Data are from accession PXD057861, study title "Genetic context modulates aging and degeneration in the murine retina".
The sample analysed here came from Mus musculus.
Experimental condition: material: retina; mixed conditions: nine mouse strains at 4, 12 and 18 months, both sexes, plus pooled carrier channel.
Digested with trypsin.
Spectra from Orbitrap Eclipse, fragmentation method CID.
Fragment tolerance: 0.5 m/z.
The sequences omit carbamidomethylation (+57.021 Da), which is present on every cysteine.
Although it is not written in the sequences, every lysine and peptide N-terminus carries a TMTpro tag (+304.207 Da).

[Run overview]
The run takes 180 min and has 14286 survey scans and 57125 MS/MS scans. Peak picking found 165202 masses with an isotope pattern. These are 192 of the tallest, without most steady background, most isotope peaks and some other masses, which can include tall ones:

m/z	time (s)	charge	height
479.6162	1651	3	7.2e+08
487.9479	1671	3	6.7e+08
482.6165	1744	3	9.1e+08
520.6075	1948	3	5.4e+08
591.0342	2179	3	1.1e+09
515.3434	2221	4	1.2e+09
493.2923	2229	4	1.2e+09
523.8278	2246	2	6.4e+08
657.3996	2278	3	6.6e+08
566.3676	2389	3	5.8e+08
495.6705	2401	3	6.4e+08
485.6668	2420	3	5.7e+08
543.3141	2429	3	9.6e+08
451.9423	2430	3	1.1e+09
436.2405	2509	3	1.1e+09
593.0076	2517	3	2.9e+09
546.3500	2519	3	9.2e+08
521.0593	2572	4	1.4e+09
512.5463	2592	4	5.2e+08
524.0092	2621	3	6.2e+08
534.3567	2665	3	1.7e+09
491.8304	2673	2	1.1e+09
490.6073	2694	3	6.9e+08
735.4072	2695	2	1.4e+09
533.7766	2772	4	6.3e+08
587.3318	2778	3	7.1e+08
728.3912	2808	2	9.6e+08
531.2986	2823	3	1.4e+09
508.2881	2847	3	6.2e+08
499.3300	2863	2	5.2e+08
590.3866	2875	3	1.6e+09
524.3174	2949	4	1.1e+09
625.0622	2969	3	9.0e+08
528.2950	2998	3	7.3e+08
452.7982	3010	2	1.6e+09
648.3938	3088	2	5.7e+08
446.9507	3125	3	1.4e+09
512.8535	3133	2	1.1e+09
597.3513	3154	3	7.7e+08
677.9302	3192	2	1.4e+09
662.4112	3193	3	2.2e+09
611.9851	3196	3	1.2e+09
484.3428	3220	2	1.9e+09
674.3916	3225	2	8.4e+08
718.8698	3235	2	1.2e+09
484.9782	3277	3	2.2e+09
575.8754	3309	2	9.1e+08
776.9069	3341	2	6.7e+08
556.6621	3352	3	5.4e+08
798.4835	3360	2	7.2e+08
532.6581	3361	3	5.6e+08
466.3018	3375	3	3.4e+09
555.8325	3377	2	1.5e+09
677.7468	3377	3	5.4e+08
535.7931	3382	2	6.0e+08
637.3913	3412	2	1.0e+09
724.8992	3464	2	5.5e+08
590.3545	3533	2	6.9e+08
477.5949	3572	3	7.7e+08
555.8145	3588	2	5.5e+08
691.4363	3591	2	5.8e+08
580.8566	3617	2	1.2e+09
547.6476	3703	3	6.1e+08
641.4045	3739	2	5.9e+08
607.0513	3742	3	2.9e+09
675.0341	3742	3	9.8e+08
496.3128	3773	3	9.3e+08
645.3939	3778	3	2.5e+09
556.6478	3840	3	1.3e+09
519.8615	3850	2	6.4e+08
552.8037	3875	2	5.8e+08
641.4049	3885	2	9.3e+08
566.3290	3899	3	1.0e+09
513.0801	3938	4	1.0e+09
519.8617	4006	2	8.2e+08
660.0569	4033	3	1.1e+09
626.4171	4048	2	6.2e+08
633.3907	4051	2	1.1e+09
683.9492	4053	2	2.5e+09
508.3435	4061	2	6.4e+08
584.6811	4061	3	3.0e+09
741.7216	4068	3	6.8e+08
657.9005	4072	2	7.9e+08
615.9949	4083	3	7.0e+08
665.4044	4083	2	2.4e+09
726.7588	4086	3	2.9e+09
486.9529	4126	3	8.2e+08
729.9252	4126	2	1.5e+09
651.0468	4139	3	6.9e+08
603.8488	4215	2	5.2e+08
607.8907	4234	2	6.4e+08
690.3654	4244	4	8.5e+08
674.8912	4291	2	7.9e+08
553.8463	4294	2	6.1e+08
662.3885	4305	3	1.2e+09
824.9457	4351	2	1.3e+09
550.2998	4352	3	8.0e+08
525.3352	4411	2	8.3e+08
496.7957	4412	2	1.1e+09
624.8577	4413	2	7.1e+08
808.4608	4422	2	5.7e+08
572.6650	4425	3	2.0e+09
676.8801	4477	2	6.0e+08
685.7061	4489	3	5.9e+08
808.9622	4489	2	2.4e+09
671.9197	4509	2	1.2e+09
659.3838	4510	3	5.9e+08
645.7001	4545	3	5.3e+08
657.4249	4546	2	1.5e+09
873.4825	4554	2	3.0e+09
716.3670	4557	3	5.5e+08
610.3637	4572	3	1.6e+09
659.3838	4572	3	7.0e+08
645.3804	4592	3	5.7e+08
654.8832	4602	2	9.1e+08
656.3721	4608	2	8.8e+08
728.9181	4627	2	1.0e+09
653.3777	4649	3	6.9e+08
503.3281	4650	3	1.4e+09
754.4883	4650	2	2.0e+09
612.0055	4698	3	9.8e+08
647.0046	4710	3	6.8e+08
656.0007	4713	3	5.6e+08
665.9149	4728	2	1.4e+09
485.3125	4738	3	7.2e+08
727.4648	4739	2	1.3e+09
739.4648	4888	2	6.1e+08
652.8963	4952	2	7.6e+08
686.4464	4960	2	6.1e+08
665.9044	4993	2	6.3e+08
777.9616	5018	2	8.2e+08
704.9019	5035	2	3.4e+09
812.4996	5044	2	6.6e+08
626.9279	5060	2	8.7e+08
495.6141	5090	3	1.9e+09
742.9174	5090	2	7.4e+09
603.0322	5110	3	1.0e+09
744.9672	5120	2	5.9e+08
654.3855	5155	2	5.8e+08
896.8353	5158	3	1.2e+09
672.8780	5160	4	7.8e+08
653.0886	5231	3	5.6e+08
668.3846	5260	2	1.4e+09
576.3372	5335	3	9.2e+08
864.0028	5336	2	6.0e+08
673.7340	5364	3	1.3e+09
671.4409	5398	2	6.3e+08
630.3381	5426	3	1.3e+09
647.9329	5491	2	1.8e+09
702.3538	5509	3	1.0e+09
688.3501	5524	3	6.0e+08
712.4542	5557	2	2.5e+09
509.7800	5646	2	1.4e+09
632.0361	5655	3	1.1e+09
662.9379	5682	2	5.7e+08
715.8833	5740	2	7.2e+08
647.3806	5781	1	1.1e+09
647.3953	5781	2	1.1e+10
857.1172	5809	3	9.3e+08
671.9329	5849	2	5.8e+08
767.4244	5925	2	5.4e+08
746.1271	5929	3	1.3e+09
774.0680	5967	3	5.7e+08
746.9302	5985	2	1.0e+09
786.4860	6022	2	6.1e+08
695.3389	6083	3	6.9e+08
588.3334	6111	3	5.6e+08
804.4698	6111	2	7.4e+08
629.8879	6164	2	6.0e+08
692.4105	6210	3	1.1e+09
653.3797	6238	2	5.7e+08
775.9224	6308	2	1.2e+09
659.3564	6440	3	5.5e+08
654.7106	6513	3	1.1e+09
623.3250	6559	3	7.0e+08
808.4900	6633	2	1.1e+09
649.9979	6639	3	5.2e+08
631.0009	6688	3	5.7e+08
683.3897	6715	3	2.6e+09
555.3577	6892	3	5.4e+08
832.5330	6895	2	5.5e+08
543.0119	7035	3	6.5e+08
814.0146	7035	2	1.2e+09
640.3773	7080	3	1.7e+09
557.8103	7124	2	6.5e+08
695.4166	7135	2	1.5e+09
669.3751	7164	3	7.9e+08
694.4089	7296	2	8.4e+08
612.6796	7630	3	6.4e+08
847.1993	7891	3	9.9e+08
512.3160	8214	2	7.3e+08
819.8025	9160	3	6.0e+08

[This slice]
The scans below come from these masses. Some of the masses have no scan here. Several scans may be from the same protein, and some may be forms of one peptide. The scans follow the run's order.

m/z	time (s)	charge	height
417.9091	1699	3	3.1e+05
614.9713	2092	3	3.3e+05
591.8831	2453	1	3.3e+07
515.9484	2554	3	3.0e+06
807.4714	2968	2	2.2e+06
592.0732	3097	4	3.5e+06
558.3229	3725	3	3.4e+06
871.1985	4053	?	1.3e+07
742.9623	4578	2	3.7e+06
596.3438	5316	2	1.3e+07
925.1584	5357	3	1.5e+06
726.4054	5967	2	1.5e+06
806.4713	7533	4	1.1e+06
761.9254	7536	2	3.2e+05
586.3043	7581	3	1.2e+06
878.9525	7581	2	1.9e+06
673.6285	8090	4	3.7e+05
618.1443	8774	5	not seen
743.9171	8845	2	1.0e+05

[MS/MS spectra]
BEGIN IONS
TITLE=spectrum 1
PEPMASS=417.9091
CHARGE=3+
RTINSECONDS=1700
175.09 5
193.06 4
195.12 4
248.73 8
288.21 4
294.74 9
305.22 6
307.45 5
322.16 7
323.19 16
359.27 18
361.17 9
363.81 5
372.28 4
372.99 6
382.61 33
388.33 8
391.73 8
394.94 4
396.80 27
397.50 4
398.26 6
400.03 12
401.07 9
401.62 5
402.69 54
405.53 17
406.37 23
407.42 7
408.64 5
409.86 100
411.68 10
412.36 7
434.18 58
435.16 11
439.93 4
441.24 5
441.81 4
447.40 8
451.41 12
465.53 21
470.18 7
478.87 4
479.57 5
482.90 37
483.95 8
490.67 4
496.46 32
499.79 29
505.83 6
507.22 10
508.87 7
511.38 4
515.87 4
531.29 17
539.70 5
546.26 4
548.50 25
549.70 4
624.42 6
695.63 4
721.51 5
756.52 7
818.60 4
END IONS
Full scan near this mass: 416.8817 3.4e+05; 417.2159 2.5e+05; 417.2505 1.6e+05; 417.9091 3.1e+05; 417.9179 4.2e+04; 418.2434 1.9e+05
Proposed peptide: EPPQHALR
Assignment confidence: 99%
Other possibilities: none close
Protein: Phosphatidylethanolamine-binding protein 1 (Pebp1, P70296)
Matched peaks:
409.86 → y7²⁺
434.18 → b1
482.90 → b6²⁺
496.46 → y4
406.37 → a1
359.27 → y3
531.29 → b2
435.16 → b1 M+1
361.17 → y6²⁺
447.40 → b5²⁺
248.73 → y4²⁺
756.52 → b4
624.42 → y5
175.09 → y1
721.51 → y6
818.60 → y7
288.21 → y2

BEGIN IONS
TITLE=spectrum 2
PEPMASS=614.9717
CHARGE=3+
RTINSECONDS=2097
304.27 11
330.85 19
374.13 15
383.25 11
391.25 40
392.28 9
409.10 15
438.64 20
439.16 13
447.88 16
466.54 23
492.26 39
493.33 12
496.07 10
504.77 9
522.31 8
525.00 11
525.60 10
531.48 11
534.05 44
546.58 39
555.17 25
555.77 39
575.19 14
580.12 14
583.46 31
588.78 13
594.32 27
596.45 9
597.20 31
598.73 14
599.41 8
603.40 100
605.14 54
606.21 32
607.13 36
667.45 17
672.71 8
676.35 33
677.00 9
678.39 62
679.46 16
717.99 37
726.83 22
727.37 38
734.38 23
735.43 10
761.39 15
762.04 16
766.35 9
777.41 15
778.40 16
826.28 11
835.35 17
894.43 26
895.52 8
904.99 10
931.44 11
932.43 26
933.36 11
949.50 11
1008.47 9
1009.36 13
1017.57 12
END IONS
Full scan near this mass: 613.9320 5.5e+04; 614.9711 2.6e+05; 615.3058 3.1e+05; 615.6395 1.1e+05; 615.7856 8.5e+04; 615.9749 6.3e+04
Proposed peptide: NSTASENTEITSER
Assignment confidence: 99%
Other possibilities: none close
Protein: Remodeling and spacing factor 1 (Rsf1, E9PWW9)
Matched peaks:
678.39 → b4
605.14 → y5
391.25 → y3 or a1
492.26 → y4
717.99 → b11-H2O²⁺
676.35 → b10²⁺
583.46 → y10²⁺
894.43 → b6
555.17 → b8²⁺
734.38 → y6
726.83 → b11²⁺
835.35 → y7 or b13²⁺
667.45 → b10-H2O²⁺
679.46 → b4 M+1
761.39 → b12-H2O²⁺
374.13 → y3-NH3
493.33 → y4 M+1
304.27 → y2 or b3²⁺
949.50 → y8
735.43 → y6 M+1
504.77 → b7²⁺
1008.47 → b7
895.52 → b6 M+1

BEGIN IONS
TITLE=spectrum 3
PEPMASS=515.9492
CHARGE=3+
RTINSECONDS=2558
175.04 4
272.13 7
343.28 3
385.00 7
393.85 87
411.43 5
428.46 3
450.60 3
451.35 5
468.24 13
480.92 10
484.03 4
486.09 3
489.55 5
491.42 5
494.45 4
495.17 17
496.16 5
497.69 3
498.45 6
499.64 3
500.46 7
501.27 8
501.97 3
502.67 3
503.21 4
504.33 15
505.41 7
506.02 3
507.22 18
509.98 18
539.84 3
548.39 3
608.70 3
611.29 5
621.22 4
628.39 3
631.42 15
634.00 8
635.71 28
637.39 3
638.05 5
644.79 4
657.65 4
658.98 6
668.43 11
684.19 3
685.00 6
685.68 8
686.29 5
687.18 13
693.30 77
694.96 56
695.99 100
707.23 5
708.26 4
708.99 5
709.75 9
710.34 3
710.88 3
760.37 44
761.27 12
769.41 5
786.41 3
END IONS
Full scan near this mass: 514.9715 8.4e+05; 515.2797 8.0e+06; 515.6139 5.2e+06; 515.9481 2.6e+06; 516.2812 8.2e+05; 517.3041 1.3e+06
Proposed peptide: YYETGSIRPR
Assignment confidence: 99%
Other possibilities: none close
Protein: Paired box protein Pax-6 (Pax6, P63015)
Matched peaks:
393.85 → y7²⁺
760.37 → b3
509.98 → parent-H2O³⁺
631.42 → b2
468.24 → b1
761.27 → b3 M+1
272.13 → y2
175.04 → y1
786.41 → y7
628.39 → y5
343.28 → y6²⁺
539.84 → y9²⁺

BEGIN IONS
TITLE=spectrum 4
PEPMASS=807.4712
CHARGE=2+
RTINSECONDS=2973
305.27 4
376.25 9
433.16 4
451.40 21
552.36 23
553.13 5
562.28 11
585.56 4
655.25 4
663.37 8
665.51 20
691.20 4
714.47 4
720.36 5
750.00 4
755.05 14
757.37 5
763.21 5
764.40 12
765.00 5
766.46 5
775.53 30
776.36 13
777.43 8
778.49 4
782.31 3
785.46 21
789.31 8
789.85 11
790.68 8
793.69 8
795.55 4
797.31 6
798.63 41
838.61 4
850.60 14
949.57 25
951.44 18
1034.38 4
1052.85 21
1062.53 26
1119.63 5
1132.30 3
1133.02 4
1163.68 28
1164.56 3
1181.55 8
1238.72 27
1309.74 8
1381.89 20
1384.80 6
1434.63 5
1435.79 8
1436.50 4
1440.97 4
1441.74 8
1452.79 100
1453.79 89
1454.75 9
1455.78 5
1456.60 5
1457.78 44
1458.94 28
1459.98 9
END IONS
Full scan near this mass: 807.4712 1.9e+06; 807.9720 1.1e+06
Proposed peptide: AGETTGQLTK
Assignment confidence: 99%
Other possibilities: none close
Protein: Gag protein (gag, Q7TQ39)
Matched peaks:
798.63 → parent-H2O²⁺
775.53 → y4-H2O
1163.68 → b9
1238.72 → y9
1062.53 → b8
949.57 → b7
552.36 → y2
451.40 → y1
1052.85 → y7
665.51 → y3
850.60 → y5
776.36 → y4-H2O M+1
764.40 → b5
562.28 → b3
376.25 → b1
663.37 → b4
1181.55 → y8
433.16 → b2
1164.56 → b9 M+1

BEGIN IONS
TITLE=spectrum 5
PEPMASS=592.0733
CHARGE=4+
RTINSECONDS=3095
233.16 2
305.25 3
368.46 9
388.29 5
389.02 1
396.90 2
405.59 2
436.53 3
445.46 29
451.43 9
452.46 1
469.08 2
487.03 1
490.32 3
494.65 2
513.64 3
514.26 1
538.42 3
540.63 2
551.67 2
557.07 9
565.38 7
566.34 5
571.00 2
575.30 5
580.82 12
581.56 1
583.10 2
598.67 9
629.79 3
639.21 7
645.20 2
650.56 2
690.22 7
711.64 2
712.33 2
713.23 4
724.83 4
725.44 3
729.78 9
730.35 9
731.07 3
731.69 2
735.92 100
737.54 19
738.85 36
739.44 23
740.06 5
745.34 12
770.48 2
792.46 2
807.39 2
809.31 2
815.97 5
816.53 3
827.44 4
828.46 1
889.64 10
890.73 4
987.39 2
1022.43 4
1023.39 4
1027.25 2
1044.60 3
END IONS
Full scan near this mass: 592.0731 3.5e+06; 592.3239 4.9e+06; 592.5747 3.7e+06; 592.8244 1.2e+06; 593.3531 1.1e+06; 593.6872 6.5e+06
Proposed peptide: TCFNCGKPGHFK
Assignment confidence: 99%
Other possibilities: none close
Protein: Gag protein (gag, Q7TQ39)
Matched peaks:
735.92 → y3
738.85 → b7²⁺
445.46 → y5²⁺
889.64 → y5
451.43 → y1
598.67 → y2
730.35 → b7-H2O²⁺ or b7-NH3²⁺
368.46 → y3²⁺
690.22 → y7²⁺
815.97 → b9²⁺
890.73 → y5 M+1
827.44 → b4
538.42 → a2
1044.60 → b6
828.46 → b4 M+1
452.46 → y1 M+1

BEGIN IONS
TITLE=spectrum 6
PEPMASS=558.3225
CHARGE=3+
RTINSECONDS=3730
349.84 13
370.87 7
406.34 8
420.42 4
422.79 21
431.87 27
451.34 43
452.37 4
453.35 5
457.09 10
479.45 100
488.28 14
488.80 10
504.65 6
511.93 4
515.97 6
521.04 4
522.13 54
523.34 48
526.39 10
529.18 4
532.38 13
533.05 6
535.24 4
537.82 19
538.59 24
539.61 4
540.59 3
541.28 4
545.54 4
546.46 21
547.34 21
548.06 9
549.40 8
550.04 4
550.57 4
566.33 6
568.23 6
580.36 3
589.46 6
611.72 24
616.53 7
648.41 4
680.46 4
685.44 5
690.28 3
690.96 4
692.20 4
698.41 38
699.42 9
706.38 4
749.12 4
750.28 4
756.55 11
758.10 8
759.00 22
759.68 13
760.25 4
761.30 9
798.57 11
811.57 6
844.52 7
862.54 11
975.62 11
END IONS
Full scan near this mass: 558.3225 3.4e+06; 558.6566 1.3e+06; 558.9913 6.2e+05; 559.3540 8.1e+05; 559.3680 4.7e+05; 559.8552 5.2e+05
Proposed peptide: QGGTLTLCSK
Assignment confidence: 99%
Other possibilities: none close
Protein: Gag protein (gag, Q7TQ39)
Matched peaks:
479.45 → b7-H2O²⁺
451.34 → y1
698.41 → y3
431.87 → b6²⁺
422.79 → b6-H2O²⁺
488.28 → b7²⁺
349.84 → y3²⁺
862.54 → b6
975.62 → b7
457.09 → y5²⁺
699.42 → y3 M+1
406.34 → y4²⁺
844.52 → b6-H2O
811.57 → y4
452.37 → y1 M+1
648.41 → b4

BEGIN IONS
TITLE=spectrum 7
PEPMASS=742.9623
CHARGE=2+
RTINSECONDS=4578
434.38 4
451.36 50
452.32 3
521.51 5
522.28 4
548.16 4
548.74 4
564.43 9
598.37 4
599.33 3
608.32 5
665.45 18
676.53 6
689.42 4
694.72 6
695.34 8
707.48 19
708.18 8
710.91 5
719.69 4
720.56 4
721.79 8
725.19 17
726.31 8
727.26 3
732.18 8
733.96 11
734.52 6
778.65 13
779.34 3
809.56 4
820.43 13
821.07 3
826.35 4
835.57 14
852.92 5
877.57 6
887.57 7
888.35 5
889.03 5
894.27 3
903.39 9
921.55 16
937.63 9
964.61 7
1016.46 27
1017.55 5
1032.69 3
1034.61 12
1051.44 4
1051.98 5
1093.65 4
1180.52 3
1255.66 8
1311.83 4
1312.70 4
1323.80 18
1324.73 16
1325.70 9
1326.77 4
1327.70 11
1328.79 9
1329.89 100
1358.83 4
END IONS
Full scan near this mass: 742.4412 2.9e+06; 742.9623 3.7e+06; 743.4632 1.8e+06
Proposed peptide: SESVLTLK
Assignment confidence: 99%
Other possibilities: none close
Protein: Protein phosphatase 3 catalytic subunit alpha (Ppp3ca, P63328) (or a close relative)
Matched peaks:
451.36 → y1
707.48 → b4
665.45 → y3
921.55 → b6
778.65 → y4
820.43 → b5
1034.61 → b7
733.96 → parent-H2O²⁺
564.43 → y2
964.61 → y6
877.57 → y5
608.32 → b3
1093.65 → y7
434.38 → y1-NH3
689.42 → b4-H2O
452.32 → y1 M+1

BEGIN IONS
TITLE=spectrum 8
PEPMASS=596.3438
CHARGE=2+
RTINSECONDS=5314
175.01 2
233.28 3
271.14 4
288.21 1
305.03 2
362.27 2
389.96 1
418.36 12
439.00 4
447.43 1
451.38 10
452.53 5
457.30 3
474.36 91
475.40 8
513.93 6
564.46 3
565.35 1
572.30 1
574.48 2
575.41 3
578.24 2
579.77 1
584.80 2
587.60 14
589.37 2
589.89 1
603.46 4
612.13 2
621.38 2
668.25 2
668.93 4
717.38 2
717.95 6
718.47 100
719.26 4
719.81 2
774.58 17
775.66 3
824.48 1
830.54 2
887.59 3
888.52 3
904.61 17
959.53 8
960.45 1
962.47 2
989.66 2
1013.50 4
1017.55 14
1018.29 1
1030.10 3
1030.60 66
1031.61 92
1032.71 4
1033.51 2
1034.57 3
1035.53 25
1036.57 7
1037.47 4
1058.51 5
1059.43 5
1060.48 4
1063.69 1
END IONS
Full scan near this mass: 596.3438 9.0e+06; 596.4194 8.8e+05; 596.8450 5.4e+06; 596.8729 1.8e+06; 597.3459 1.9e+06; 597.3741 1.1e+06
Proposed peptide: GLQDWLR
Assignment confidence: 99%
Other possibilities: none close
Protein: Gag protein (gag, Q7TQ39)
Matched peaks:
718.47 → b4
474.36 → y3
904.61 → b5
1017.55 → b6
587.60 → parent-H2O²⁺
475.40 → b2
603.46 → b3
887.59 → b5-NH3
575.41 → a3
589.37 → y4
717.38 → y5
362.27 → b1
447.43 → a2

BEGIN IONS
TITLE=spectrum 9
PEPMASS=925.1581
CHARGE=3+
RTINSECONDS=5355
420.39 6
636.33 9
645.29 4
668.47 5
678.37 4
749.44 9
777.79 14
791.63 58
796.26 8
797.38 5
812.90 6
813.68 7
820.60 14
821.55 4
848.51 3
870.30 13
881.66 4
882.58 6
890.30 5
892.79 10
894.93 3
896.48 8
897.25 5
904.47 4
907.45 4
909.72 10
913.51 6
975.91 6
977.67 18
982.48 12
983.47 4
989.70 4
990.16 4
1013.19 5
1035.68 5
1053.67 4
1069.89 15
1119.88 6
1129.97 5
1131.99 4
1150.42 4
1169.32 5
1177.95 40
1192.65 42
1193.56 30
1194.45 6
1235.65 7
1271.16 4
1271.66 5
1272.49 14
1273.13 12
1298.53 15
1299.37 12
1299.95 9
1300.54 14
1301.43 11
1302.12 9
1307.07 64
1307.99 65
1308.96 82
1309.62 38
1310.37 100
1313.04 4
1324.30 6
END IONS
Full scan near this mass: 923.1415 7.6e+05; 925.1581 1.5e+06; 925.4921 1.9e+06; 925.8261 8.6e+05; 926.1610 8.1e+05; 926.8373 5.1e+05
Proposed peptide: DSELASQNKPLWQCYLGR
Assignment confidence: 99%
Other possibilities: none close
Protein: Sister chromatid cohesion protein PDS5 homolog B (Pds5b, Q4VA53)
Matched peaks:
791.63 → b9²⁺
1192.65 → y9
1177.95 → y17²⁺
1193.56 → y9 M+1
977.67 → y13²⁺
1069.89 → y15²⁺
1300.54 → b17²⁺
820.60 → b5
870.30 → y11²⁺
982.48 → y7
749.44 → b4
636.33 → b3
896.48 → b11²⁺
420.39 → b1
812.90 → y10²⁺
1271.66 → b16²⁺
1035.68 → b7
668.47 → y5
1013.19 → y14²⁺
907.45 → b6
989.70 → b12²⁺
821.55 → b5 M+1
983.47 → y7 M+1
1053.67 → b13²⁺

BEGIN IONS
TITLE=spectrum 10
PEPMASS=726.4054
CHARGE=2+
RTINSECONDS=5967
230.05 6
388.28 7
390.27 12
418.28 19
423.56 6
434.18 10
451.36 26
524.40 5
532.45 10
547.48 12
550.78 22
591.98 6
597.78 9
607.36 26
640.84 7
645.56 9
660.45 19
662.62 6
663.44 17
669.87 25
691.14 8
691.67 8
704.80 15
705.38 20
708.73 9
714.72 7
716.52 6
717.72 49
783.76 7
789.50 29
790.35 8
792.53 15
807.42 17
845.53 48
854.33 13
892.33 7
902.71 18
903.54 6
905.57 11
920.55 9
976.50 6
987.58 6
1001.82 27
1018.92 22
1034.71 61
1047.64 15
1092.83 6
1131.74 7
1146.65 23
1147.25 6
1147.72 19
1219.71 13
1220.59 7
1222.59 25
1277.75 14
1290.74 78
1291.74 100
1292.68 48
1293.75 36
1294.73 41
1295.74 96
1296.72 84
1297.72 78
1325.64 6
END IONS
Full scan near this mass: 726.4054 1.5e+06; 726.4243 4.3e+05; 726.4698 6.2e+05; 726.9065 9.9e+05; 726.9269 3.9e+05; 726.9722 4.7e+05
Proposed peptide: INIAEMAVMR
Assignment confidence: 99%
Other possibilities: none close
Protein: Contactin-associated protein 1 (Cntnap1, O54991)
Matched peaks:
1034.71 → y9
717.72 → parent-H2O²⁺
845.53 → b5
607.36 → y5
1146.65 → b8
418.28 → b1
807.42 → y7
1047.64 → b7
1277.75 → b9
390.27 → a1
532.45 → b2
645.56 → b3
920.55 → y8
388.28 → y3-NH3
976.50 → b6
716.52 → b4

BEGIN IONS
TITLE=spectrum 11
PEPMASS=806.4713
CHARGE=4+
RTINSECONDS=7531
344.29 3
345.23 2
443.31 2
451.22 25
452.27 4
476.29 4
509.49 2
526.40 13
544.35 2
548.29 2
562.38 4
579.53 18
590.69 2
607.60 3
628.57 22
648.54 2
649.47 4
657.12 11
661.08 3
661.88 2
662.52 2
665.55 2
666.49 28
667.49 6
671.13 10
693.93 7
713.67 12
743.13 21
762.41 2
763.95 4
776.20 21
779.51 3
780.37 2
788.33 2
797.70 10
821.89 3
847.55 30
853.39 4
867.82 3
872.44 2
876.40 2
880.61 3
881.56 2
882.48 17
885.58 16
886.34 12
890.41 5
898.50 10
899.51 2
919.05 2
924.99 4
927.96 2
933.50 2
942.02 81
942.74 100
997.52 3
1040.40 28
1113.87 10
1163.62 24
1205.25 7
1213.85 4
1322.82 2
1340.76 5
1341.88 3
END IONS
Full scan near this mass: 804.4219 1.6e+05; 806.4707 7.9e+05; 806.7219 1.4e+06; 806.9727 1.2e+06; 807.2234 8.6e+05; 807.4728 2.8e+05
Proposed peptide: VKDVYVITDQIPVFVTMSQK
Assignment confidence: 99%
Other possibilities: none close
Protein: Transmembrane glycoprotein NMB (Gpnmb, Q99P91)
Matched peaks:
942.02 → b11²⁺
1040.40 → b13²⁺
666.49 → y3
451.22 → y1
1163.62 → b15²⁺
579.53 → y2
885.58 → b10²⁺
713.67 → b7²⁺
657.12 → b6²⁺
1113.87 → b14²⁺
898.50 → y5
797.70 → y4
671.13 → y9²⁺
667.49 → y3 M+1
1340.76 → y9
452.27 → y1 M+1
649.47 → y3-NH3
562.38 → y2-NH3
997.52 → y6
1341.88 → y9 M+1
779.51 → y4-H2O
607.60 → b5²⁺
880.61 → y5-H2O
780.37 → y4-H2O M+1

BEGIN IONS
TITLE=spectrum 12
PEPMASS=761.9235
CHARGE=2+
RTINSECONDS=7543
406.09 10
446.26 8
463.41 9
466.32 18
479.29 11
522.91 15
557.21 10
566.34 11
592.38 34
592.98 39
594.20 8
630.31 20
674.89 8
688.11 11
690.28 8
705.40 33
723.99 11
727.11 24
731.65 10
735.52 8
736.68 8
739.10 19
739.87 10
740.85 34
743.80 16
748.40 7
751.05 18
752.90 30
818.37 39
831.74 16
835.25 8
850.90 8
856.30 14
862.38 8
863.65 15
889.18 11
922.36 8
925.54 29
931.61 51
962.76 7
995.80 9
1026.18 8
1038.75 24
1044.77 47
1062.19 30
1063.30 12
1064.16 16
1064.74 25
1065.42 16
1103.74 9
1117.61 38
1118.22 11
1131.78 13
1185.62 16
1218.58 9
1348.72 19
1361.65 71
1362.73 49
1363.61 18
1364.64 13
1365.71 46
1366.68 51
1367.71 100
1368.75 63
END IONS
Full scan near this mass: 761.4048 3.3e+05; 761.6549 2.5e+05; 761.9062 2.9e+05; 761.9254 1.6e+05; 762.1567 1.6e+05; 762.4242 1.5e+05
Proposed peptide: TWLGYLFYR
Assignment confidence: 99%
Other possibilities: none close
Protein: Probable thioesterase PNKD (Pnkd, Q69ZP3)
Matched peaks:
931.61 → y7
818.37 → y6
1117.61 → y8
592.38 → b2
705.40 → b3
752.90 → parent-H2O²⁺
925.54 → b5
1038.75 → b6
1348.72 → b8
466.32 → y7²⁺
1185.62 → b7

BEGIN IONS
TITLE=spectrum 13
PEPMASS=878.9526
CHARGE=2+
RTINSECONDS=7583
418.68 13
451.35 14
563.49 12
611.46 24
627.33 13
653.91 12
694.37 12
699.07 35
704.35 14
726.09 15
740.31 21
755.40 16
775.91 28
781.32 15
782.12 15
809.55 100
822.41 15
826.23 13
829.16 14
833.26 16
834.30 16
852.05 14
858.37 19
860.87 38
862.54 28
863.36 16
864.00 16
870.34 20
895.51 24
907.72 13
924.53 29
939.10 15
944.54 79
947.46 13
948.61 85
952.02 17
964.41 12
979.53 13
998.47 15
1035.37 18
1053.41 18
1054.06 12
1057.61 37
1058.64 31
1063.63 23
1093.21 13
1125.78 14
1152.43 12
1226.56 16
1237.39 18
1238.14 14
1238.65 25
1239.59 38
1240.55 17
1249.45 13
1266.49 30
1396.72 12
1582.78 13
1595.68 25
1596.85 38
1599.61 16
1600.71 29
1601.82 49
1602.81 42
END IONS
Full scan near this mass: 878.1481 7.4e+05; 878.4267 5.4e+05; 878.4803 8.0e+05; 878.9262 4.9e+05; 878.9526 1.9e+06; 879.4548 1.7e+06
Proposed peptide: WNVEDTFSWLR
Assignment confidence: 99%
Other possibilities: none close
Protein: mRNA (2'-O-methyladenosine-N(6)-)-methyltransferase (Pcif1, P59114)
Matched peaks:
809.55 → y6
948.61 → b5
924.53 → y7
870.34 → parent-H2O²⁺
1053.41 → y8
704.35 → b3
1582.78 → b10
1152.43 → y9

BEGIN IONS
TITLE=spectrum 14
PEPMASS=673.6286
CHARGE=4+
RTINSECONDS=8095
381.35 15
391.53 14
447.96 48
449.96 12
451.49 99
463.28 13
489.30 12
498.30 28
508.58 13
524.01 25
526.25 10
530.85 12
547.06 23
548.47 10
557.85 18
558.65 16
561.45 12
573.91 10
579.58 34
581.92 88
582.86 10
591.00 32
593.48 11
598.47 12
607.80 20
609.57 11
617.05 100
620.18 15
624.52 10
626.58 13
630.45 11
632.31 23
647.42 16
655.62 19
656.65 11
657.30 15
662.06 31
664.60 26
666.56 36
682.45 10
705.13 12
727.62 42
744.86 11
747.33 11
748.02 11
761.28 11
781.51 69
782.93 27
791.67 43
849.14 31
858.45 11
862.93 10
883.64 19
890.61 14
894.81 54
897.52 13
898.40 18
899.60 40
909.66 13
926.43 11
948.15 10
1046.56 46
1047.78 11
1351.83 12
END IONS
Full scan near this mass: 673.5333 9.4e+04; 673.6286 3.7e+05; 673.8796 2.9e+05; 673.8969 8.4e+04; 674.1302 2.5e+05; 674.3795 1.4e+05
Compared with scan 11, the neutral mass is about 531.37 Da lighter. The peaks in common include scan 11's y1, y2 and y3. Shifted by that mass, divided by the ion's charge: scan 11's b15²⁺ to 897.52 (b13²⁺ here).
Proposed peptide: DVYVITDQIPVFVTMSQK
Assignment confidence: 99%
Other possibilities: none close
Protein: Transmembrane glycoprotein NMB (Gpnmb, Q99P91)
Matched peaks:
451.49 → y1
781.51 → b4
894.81 → b5
791.67 → y11²⁺
727.62 → y10²⁺
899.60 → y13²⁺
666.56 → y3
579.58 → y2
849.14 → y12²⁺
897.52 → b13²⁺
1351.83 → b9
449.96 → y5²⁺
561.45 → y2-H2O
682.45 → b3
948.15 → b14²⁺

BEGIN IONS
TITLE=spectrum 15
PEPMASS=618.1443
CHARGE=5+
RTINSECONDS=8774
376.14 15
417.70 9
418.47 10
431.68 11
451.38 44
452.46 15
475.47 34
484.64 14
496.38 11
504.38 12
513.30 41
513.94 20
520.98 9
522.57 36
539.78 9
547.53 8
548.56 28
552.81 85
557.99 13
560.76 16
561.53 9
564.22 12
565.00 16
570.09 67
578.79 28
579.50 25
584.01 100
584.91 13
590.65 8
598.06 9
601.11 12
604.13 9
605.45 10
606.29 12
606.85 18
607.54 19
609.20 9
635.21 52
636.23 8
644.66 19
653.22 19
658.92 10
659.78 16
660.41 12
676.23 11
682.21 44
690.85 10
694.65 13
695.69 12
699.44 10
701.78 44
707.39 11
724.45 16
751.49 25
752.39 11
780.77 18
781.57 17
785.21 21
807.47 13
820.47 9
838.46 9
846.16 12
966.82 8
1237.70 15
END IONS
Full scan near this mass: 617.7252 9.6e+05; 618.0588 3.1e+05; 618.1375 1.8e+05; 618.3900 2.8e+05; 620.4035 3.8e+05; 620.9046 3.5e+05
Proposed peptide: IFGESEQAAPLIEQLIYEQATK
Assignment confidence: 99%
Other possibilities: none close
Protein: Gag protein (gag, Q7TQ39)
Matched peaks:
584.01 → b8²⁺
451.38 → y1
522.57 → y6²⁺
751.49 → y4 or b4
724.45 → b11²⁺
452.46 → y1 M+1
1237.70 → b9
699.44 → y9²⁺
838.46 → b5
820.47 → y11²⁺ or b5-H2O

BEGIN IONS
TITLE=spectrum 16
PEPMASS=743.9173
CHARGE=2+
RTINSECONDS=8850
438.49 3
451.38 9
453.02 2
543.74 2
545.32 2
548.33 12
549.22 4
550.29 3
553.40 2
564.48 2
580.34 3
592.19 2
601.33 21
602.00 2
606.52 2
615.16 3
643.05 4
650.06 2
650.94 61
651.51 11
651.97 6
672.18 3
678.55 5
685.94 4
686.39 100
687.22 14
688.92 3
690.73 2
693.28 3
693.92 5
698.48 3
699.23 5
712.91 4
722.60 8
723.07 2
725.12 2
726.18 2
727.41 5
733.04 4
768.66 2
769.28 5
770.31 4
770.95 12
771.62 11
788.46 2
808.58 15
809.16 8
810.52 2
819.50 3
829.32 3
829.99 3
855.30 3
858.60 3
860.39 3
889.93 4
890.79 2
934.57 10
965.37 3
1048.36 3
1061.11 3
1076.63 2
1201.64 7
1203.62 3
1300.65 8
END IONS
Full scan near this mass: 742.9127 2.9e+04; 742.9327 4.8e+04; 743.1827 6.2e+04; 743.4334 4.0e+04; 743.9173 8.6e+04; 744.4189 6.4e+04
Proposed peptide: TFFSFPAVVAP
Assignment confidence: 65%
Other possibilities: none close
Protein: Glycine--tRNA ligase (Gars1, Q9CZD3), if the peptide is right
Matched peaks:
934.57 → y9 or b5
1300.65 → b9
1201.64 → b8

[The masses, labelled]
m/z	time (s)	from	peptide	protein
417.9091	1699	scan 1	EPPQHALR	Pebp1
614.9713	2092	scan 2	NSTASENTEITSER	Rsf1
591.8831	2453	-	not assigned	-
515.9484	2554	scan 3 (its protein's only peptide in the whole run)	YYETGSIRPR	Pax6 (rests on one peptide)
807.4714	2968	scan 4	AGETTGQLTK	gag
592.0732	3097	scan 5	TCFNCGKPGHFK	gag
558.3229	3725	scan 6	QGGTLTLCSK	gag
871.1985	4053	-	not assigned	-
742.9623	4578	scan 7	SESVLTLK	Ppp3ca (or a close relative)
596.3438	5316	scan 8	GLQDWLR	gag
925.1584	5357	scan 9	DSELASQNKPLWQCYLGR	Pds5b
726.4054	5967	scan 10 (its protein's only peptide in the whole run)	INIAEMAVMR	Cntnap1 (rests on one peptide)
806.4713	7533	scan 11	VKDVYVITDQIPVFVTMSQK	Gpnmb
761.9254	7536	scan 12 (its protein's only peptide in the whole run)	TWLGYLFYR	Pnkd (rests on one peptide)
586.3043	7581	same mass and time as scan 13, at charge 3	WNVEDTFSWLR	Pcif1
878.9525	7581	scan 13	WNVEDTFSWLR	Pcif1
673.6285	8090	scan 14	DVYVITDQIPVFVTMSQK	Gpnmb
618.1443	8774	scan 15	IFGESEQAAPLIEQLIYEQATK	gag
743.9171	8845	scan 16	TFFSFPAVVAP (uncertain)	Gars1, if the peptide is right

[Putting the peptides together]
- Scans 4, 5, 6, 8 and 15: 5 peptides of Gag protein (gag, Q7TQ39). These scans cover residues 373-382, 405-426, 439-445, 478-489 and 498-507 of its 586 residues.
- Scans 11 and 14: 2 peptides of Transmembrane glycoprotein NMB (Gpnmb, Q99P91). These scans cover residues 226-245 of its 574 residues.